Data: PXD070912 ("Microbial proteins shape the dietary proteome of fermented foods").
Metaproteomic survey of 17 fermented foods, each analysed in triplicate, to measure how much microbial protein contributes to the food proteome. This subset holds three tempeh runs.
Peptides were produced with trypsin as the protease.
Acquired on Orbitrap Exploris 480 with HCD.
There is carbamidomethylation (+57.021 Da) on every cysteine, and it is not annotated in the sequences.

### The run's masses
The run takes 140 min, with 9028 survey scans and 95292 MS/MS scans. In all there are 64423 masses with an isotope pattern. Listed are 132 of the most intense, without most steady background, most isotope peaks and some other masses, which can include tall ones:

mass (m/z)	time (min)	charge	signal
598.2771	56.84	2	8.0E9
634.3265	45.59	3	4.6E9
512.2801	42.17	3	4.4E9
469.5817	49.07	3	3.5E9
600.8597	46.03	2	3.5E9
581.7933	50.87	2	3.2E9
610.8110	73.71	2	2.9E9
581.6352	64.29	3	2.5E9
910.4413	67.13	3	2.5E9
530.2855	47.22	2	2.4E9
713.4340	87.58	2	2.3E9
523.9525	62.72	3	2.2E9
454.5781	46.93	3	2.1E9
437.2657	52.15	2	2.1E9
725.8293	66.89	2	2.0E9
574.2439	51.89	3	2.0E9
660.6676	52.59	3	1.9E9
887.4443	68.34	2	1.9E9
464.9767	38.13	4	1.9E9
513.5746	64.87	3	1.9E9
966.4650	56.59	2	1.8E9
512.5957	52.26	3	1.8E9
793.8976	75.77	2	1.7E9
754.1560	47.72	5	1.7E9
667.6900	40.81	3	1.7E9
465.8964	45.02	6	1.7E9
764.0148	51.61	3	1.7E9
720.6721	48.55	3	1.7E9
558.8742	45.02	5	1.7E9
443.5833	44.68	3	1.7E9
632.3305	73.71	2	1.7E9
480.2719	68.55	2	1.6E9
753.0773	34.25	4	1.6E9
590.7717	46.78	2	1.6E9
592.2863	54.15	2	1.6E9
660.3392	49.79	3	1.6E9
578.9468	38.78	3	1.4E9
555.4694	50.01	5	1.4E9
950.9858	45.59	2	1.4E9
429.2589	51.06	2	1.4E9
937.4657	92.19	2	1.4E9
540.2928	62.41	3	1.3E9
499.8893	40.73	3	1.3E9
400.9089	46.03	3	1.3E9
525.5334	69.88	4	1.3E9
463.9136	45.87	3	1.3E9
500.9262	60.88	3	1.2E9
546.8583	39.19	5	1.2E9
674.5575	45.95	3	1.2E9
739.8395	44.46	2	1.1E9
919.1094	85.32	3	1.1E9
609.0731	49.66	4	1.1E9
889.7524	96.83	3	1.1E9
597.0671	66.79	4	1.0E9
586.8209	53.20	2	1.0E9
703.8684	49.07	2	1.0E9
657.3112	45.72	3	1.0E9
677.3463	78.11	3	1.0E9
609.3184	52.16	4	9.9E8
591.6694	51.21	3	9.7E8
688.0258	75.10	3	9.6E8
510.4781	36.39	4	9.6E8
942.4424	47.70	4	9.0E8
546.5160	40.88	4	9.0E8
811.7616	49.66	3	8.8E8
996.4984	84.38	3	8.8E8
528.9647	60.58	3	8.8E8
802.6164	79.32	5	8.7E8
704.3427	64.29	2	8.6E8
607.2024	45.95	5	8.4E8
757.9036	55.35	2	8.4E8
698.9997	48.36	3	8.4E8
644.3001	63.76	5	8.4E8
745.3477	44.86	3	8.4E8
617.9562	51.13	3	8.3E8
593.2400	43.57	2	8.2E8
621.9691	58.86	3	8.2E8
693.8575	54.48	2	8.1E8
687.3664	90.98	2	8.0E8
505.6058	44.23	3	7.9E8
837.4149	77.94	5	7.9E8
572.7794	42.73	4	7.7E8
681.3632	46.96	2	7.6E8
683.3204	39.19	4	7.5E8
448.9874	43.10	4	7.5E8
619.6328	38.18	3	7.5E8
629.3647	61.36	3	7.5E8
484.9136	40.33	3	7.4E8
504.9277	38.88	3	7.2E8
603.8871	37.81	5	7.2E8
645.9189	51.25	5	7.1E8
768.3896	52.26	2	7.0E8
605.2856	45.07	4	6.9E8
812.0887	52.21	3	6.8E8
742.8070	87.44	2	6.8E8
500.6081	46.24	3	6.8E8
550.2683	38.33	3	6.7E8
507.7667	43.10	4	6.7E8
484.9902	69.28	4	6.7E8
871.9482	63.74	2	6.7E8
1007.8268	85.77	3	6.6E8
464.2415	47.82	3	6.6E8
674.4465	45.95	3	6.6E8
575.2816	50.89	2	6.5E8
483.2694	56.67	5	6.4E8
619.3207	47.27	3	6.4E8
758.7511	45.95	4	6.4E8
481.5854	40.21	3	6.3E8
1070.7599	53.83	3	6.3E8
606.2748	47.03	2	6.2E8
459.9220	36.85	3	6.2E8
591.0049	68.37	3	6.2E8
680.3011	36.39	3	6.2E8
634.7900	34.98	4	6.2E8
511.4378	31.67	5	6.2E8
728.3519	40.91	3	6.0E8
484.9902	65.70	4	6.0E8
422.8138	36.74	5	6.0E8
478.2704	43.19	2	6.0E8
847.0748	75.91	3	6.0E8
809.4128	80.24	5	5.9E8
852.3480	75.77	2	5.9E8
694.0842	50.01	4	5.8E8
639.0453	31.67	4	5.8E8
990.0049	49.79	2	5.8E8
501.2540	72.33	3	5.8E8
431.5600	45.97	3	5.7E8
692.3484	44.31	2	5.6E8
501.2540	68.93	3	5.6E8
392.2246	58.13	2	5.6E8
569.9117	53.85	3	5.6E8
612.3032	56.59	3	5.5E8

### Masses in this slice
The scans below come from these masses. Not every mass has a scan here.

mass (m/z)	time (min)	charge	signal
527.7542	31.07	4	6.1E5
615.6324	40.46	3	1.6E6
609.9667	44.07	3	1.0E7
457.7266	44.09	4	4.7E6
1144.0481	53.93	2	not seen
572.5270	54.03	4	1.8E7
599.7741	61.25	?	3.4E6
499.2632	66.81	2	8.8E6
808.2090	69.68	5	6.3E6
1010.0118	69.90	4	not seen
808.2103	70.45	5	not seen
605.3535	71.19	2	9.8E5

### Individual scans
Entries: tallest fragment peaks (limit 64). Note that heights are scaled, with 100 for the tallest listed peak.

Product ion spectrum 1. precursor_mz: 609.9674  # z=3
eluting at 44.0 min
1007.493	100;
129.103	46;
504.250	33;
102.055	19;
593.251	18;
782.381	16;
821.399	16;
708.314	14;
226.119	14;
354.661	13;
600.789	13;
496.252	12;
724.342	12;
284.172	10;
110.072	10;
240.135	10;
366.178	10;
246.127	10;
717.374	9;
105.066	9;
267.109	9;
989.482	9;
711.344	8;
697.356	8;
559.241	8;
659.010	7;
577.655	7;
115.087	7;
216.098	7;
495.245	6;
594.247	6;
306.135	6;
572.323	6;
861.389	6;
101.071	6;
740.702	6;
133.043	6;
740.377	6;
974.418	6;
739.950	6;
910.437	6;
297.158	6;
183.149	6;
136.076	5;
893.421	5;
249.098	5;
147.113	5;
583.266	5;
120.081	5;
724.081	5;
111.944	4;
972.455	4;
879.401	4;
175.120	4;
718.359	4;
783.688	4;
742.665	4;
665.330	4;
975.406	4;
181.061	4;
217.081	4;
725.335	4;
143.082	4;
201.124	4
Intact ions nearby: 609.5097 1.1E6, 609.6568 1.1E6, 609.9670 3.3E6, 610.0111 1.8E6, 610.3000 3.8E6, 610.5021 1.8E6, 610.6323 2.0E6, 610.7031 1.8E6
Shortlist:
1. EHVMNPLPQATNPDHK (firm)
Annotation: Imm-Q (101.071) | a1 (102.055) | Imm-H (110.072) | y1-H2O (129.103) | y1 (147.113) | int. TN (216.098) | int. PQ (226.119) | b2-H2O (249.098) | b2 (267.109) | y2 (284.172) | int. PQA (297.158) | b5^2 (306.135) | b6^2 (354.661) | b3 (366.178) | y9-H2O^2 (495.245) | y4 (496.252) | y9^2 (504.250) | b5-H2O (593.251) | b6 (708.314) | y6 (711.344) | y7 (782.381) | b7 (821.399) | y8-NH3 (893.421) | y8 (910.437) | y9-H2O (989.482) | y9 (1007.493)

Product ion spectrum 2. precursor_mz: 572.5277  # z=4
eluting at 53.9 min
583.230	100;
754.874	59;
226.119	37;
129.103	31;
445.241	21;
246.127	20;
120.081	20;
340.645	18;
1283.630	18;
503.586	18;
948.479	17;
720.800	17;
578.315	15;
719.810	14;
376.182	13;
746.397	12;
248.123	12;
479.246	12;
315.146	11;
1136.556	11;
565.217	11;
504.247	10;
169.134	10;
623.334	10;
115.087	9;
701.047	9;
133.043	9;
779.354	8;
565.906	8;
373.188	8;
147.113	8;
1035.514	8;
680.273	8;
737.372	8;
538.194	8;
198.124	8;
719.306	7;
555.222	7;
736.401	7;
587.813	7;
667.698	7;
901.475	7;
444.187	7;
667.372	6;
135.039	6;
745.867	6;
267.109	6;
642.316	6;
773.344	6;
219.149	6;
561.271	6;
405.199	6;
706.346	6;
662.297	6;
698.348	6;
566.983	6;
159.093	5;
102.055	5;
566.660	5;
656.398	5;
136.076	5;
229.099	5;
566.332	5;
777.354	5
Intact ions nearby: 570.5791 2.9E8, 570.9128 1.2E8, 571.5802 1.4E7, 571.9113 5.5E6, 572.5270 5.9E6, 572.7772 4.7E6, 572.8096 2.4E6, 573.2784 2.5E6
Shortlist:
1. EHAMNPVPQFTSPDYKPSNK (firm)
Annotation: a1 (102.055) | Imm-F (120.081) | y1-H2O (129.103) | Imm-Y (136.076) | y1 (147.113) | int. PQ-CO (198.124) | int. PQ (226.119) | b2 (267.109) | b6^2 (340.645) | int. PQF (373.188) | y4 (445.241) | y13^3 (503.586) | int. PDYK (504.247) | int. PQFTS (561.271) | b5-H2O (565.217) | b5 (583.230) | y11^2 (642.316) | y12^2 (706.346) | y6 (736.401) | y13-H2O^2 (745.867) | y13^2 (754.874) | b7 (779.354) | y8 (948.479) | y9 (1035.514) | y10 (1136.556) | y11 (1283.630)

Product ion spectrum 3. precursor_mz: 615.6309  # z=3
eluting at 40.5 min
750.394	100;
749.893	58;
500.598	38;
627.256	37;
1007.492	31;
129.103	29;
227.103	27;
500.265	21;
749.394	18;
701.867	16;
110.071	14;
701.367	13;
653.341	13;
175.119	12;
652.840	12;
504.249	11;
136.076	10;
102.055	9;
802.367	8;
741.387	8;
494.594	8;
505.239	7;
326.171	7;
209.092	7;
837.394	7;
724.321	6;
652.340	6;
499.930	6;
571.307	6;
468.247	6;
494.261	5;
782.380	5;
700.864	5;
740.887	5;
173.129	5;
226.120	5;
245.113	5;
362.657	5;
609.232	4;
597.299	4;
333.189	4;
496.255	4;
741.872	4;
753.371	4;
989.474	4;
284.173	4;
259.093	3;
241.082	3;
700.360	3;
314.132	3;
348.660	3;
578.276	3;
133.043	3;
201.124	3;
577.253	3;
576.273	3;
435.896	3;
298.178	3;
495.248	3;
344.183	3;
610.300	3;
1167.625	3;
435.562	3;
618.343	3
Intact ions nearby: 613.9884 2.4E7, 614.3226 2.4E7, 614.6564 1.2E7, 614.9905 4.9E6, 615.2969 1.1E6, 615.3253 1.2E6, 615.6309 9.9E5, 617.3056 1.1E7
Shortlist:
1. EHVM[Oxidation]NPLPQATNPDHK isolated at M+1 (fair)
Annotation: a1 (102.055) | Imm-H (110.071) | y1-H2O (129.103) | y2 (284.173) | b5^2 (314.132) | b6^2 (362.657) | y9-H2O^2 (495.248) | y4 (496.255) | y9^2 (504.249) | y5 (610.300) | b5 (627.256) | y7 (782.380) | b7 (837.394) | y9-H2O (989.474) | y9 (1007.492)

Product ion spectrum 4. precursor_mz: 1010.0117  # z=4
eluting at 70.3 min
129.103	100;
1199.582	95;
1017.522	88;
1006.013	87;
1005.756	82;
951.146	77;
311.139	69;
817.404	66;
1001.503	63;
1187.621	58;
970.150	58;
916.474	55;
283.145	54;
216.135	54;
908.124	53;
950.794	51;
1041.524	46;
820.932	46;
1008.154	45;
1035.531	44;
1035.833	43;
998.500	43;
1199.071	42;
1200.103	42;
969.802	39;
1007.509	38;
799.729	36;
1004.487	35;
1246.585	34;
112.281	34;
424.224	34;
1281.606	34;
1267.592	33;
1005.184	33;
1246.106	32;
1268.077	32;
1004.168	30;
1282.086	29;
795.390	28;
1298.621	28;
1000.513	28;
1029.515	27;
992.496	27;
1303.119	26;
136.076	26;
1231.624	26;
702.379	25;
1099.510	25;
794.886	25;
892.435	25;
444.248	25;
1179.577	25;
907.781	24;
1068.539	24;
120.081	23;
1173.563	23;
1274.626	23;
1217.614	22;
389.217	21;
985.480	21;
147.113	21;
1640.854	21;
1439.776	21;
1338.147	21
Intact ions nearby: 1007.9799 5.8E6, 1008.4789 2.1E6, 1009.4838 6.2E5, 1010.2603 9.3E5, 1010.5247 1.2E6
Shortlist:
1. SKLDSQVYGDHTSQITKEHLEPNLEGLTVDEAIQNK (good)
Annotation: y1-H2O (129.103) | Imm-Y (136.076) | y1 (147.113) | b2 (216.135) | y3 (389.217) | b4 (444.248) | y6 (702.379) | b21^3 (799.729) | y7 (817.404) | y15^2 (820.932) | b24^3 (907.781) | y8 (916.474) | b25^3 (950.794) | b26^3 (969.802) | y9-NH3 (1000.513) | y18-H2O^2 (1001.503) | precursor-NH3^4 (1005.756) | precursor-NH3^4 M+1 (1006.013) | b27^3 (1007.509) | y9 (1017.522) | y11 (1187.621) | b21^2 (1199.071) | b21^2 M+1 (1199.582) | y34^3 (1274.626) | y15 (1640.854)

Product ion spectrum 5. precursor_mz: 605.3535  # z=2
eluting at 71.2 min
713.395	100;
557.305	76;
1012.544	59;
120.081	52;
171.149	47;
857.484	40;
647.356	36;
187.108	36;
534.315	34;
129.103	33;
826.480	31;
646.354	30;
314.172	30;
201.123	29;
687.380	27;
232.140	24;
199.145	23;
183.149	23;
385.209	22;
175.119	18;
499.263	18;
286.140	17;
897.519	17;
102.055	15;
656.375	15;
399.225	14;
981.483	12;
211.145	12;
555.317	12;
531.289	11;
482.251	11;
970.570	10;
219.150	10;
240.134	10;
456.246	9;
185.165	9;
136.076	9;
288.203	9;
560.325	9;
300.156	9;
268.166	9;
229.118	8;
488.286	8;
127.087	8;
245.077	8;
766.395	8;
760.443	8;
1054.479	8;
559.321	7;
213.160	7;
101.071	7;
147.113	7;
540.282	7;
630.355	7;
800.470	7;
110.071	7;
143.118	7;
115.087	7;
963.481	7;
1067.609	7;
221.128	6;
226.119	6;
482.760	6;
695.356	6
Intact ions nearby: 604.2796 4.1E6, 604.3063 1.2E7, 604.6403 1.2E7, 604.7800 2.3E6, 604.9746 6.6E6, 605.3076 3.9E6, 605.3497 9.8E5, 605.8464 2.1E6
Shortlist:
1. AAPLGLGVGGLER (good)
Annotation: Imm-E (102.055) | a2 (115.087) | y1 (175.119) | b3 (240.134) | y5 (531.289) | y11^2 (534.315) | y6 (630.355) | y7 (687.380) | y8 (800.470) | y9 (857.484) | y10 (970.570)
Looks chimeric with: VVDALGVPIDGR, charge 2, m/z 605.85; its peaks: b2 (199.145) | y2 (232.140) | b3 (314.172) | b4 (385.209) | b6 (555.317) | y5 (557.305) | y6 (656.375) | y7 (713.395) | y8 (826.480) | y9 (897.519) | y10 (1012.544)

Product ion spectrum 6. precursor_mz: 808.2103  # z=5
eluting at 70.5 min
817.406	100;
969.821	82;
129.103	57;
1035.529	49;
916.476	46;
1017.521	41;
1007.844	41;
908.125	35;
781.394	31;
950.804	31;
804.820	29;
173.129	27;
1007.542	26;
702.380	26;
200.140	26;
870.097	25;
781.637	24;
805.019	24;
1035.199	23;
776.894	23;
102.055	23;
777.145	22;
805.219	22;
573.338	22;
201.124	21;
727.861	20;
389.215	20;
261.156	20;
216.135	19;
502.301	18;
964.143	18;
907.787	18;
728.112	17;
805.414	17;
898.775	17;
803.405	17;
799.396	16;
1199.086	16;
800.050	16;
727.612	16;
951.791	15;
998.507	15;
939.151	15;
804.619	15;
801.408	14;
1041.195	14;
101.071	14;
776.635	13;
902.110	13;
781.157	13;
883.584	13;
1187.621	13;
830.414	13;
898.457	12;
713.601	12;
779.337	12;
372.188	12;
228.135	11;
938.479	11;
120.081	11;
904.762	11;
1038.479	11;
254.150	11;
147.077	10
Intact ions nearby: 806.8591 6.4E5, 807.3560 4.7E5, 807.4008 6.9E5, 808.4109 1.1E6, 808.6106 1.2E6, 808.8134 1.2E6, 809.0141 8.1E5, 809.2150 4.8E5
The same neutral mass as scan 4, at another charge and at about the same time. Shared peaks include that scan's b25^3, b26^3, y3, y6, y7, y8, y9 and y11.
Shortlist:
1. SKLDSQVYGDHTSQITKEHLEPNLEGLTVDEAIQNK (good)
Annotation: Imm-Q (101.071) | Imm-E (102.055) | y1-H2O (129.103) | int. TV-CO (173.129) | int. QV-CO (200.140) | int. TV (201.124) | b2 (216.135) | int. QV (228.135) | y2 (261.156) | y3-NH3 (372.188) | y3 (389.215) | y4 (502.301) | y5 (573.338) | y6 (702.380) | y7-H2O (799.396) | precursor-H2O^5 (804.619) | precursor-H2O^5 M+1 (804.820) | precursor-H2O^5 M+2 (805.019) | precursor-H2O^5 M+3 (805.219) | y7 (817.406) | b15^2 (830.414) | b23^3 (870.097) | y8-H2O (898.457) | b24^3 (907.787) | b24^3 M+1 (908.125) | y8 (916.476) | b25^3 (950.804) | b26^3 (969.821) | y9 (1017.521) | b28^3 (1041.195) | y11 (1187.621) | b21^2 (1199.086)

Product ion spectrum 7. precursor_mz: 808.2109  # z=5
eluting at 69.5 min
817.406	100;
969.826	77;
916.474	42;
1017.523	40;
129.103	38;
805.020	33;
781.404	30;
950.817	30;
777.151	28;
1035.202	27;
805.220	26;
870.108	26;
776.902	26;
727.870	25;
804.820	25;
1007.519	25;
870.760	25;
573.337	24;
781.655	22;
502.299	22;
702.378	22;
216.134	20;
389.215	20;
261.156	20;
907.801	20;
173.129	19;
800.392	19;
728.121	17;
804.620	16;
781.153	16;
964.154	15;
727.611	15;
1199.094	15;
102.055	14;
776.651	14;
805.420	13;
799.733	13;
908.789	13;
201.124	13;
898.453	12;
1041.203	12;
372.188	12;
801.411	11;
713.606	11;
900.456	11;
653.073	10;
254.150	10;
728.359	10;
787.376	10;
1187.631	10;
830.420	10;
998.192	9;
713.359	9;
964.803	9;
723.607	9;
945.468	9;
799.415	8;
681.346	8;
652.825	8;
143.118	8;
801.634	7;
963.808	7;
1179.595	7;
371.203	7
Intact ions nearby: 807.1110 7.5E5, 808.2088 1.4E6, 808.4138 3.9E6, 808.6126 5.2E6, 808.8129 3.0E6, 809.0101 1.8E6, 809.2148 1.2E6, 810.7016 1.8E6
The same neutral mass as scan 4, in a different charge state. The peaks in common include that scan's b24^3, b27^3, y3, y6, y7, y8, y9 and y11.
Shortlist:
1. SKLDSQVYGDHTSQITKEHLEPNLEGLTVDEAIQNK (good)
Annotation: Imm-E (102.055) | y1-H2O (129.103) | int. TV-CO (173.129) | int. TV (201.124) | b2 (216.134) | y2 (261.156) | y3-H2O (371.203) | y3-NH3 (372.188) | y3 (389.215) | y4 (502.299) | y5 (573.337) | y6 (702.378) | b21^3 (799.733) | y7-NH3 (800.392) | precursor-H2O^5 (804.620) | precursor-H2O^5 M+1 (804.820) | precursor-H2O^5 M+2 (805.020) | precursor-H2O^5 M+3 (805.220) | y7 (817.406) | b23^3 (870.108) | y8-H2O (898.453) | b24^3 (907.801) | y8 (916.474) | b25^3 (950.817) | b26^3 (969.826) | b27^3 (1007.519) | y9 (1017.523) | b28^3 (1041.203) | y11 (1187.631) | b21^2 (1199.094)

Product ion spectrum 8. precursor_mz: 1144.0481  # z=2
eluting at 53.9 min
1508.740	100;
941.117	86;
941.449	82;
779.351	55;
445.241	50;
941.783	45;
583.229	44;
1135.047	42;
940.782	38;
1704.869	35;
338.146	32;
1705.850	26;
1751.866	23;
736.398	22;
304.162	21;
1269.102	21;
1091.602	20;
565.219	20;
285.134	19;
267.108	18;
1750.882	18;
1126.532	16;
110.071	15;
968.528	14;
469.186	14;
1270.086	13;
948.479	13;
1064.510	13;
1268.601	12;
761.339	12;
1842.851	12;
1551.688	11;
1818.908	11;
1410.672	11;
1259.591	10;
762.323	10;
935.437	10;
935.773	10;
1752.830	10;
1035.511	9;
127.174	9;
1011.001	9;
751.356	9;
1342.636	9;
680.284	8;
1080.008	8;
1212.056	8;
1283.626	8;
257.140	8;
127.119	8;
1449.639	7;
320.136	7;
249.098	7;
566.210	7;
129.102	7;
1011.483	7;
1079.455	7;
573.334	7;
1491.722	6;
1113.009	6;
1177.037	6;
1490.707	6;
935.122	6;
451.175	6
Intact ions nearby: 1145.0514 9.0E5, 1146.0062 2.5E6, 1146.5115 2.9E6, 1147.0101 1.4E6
The same neutral mass as scan 2, at another charge and at about the same time. The peaks in common include scan 2's b2, b5, b7, y4, y6, y8, y9 and y11.
Shortlist:
1. EHAMNPVPQFTSPDYKPSNK (firm)
Annotation: Imm-H (110.071) | y1-H2O (129.102) | b2-H2O (249.098) | b2 (267.108) | b3-H2O (320.136) | b3 (338.146) | y4 (445.241) | b4-H2O (451.175) | b4 (469.186) | b5-H2O (565.219) | y5 (573.334) | b5 (583.229) | b6 (680.284) | y6 (736.398) | a7 (751.356) | b7-H2O (761.339) | b7-NH3 (762.323) | b7 (779.351) | y8 (948.479) | y18^2 (1011.001) | y9 (1035.511) | precursor-H2O^2 (1135.047) | y11 (1283.626) | y13-NH3 (1491.722) | y13 (1508.740) | b14 (1551.688) | y15 (1704.869) | y16 (1818.908) | b16 (1842.851)

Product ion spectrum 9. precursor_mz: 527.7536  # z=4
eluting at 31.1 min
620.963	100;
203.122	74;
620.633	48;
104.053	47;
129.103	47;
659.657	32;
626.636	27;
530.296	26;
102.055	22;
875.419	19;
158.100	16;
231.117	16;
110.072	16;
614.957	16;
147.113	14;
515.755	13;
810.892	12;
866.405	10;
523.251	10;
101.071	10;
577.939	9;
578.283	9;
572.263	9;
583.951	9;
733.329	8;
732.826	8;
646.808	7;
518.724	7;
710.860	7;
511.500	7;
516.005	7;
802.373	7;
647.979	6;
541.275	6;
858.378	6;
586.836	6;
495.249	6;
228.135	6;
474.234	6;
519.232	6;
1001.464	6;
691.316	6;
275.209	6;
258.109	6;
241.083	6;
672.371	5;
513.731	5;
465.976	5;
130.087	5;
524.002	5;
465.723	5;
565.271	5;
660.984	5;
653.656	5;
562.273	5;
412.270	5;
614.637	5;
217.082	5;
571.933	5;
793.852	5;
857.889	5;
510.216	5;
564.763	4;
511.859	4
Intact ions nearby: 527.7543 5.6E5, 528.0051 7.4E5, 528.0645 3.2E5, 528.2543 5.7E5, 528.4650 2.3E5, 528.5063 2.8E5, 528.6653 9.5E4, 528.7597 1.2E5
Shortlist:
1. MVQEAEKYKSEDEEHKK (firm)
Annotation: Imm-Q (101.071) | Imm-E (102.055) | Imm-M (104.053) | Imm-H (110.072) | y1-H2O (129.103) | y1-NH3 (130.087) | y1 (147.113) | a2 (203.122) | int. SE (217.082) | int. VQ (228.135) | b2 (231.117) | int. QE (258.109) | y2 (275.209) | y3 (412.270) | y11^3 (474.234) | precursor-H2O^4 (523.251) | y9^2 (565.271) | y14^3 (583.951) | y15^3 (626.636) | y10^2 (646.808) | y16^3 (659.657) | y11^2 (710.860) | y13-NH3^2 (802.373) | y13^2 (810.892) | y14-H2O^2 (866.405) | y14^2 (875.419) | y8 (1001.464)

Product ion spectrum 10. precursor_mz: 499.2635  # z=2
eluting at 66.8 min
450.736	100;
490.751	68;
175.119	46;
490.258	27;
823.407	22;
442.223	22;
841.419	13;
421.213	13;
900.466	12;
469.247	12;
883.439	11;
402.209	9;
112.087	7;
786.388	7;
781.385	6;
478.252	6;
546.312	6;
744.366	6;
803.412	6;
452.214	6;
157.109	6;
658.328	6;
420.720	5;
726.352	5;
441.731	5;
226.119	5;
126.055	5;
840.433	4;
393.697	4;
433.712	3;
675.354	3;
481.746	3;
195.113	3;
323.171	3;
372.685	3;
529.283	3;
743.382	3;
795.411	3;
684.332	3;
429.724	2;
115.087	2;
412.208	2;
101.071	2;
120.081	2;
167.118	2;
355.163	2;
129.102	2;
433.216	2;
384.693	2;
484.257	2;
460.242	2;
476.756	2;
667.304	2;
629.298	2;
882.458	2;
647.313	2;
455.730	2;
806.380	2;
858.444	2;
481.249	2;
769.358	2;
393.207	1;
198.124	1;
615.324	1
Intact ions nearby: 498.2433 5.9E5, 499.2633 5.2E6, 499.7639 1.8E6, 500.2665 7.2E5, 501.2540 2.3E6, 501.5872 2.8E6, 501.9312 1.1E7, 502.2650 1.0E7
Shortlist:
1. PPQESQRR (firm)
Annotation: Imm-Q (101.071) | Imm-R-NH3 (112.087) | y1-H2O (157.109) | a2 (167.118) | y1 (175.119) | b2 (195.113) | int. PQ-CO (198.124) | int. PQ (226.119) | b3 (323.171) | int. PQE (355.163) | y6-H2O^2 (393.207) | y6-NH3^2 (393.697) | y6^2 (402.209) | b7^2 (412.208) | y7-H2O^2 (441.731) | y7-NH3^2 (442.223) | y7^2 (450.736) | b4 (452.214) | precursor-H2O^2 (490.258) | precursor-NH3^2 (490.751) | y4-NH3 (529.283) | y4 (546.312) | y5-NH3 (658.328) | b6 (667.304) | y5 (675.354) | int. PQESQR (726.352) | y6-NH3 (786.388) | a7 (795.411) | y6 (803.412) | b7-NH3 (806.380) | b7 (823.407) | y7-H2O (882.458) | y7-NH3 (883.439) | y7 (900.466)

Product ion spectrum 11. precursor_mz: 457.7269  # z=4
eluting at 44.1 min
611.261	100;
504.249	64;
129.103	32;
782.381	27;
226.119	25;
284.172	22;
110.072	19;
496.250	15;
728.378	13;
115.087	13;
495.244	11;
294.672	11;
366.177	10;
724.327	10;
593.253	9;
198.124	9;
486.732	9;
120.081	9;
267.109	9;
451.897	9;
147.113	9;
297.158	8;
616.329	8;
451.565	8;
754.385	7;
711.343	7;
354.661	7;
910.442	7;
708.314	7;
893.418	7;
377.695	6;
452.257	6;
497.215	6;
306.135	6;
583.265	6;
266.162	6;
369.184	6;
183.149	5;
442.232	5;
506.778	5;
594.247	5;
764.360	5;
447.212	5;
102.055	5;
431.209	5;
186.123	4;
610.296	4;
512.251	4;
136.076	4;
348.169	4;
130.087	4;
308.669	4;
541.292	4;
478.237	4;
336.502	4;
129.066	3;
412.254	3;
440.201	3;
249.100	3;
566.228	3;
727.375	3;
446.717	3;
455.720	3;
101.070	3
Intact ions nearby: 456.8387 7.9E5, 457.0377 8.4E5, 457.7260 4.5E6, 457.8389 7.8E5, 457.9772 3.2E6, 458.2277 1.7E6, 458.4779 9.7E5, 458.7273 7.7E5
Same neutral mass as scan 1, at another charge and at about the same time. The peaks in common include scan 1's b6^2, y1, y2, y4, y6, y7, y8 and y9^2.
Shortlist:
1. EHVMNPLPQATNPDHK (firm)
Annotation: Imm-Q (101.070) | a1 (102.055) | Imm-H (110.072) | y1-H2O (129.103) | y1-NH3 (130.087) | y1 (147.113) | int. PQ-CO (198.124) | int. PQ (226.119) | b2-H2O (249.100) | y2-H2O (266.162) | b2 (267.109) | y2 (284.172) | int. PQA (297.158) | b5^2 (306.135) | y9^3 (336.502) | b3-H2O (348.169) | b6^2 (354.661) | b3 (366.177) | y8-H2O^2 (446.717) | y8-NH3^2 (447.212) | y8^2 (455.720) | y4-H2O (478.237) | y9-H2O^2 (495.244) | y4 (496.250) | b4 (497.215) | y9^2 (504.249) | int. PQATN (512.251) | a5 (583.265) | b5-H2O (593.253) | y5 (610.296) | b5 (611.261) | b6 (708.314) | y6 (711.343) | y7 (782.381) | y8-NH3 (893.418) | y8 (910.442)

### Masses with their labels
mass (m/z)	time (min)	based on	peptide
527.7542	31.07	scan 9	MVQEAEKYKSEDEEHKK
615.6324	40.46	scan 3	EHVM[Oxidation]NPLPQATNPDHK isolated at M+1 (uncertain)
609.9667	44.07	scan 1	EHVMNPLPQATNPDHK
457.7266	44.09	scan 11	EHVMNPLPQATNPDHK
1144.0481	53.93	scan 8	EHAMNPVPQFTSPDYKPSNK
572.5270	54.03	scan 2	EHAMNPVPQFTSPDYKPSNK
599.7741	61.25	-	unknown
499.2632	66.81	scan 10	PPQESQRR
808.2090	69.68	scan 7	SKLDSQVYGDHTSQITKEHLEPNLEGLTVDEAIQNK
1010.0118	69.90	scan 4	SKLDSQVYGDHTSQITKEHLEPNLEGLTVDEAIQNK
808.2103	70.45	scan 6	SKLDSQVYGDHTSQITKEHLEPNLEGLTVDEAIQNK
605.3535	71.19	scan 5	AAPLGLGVGGLER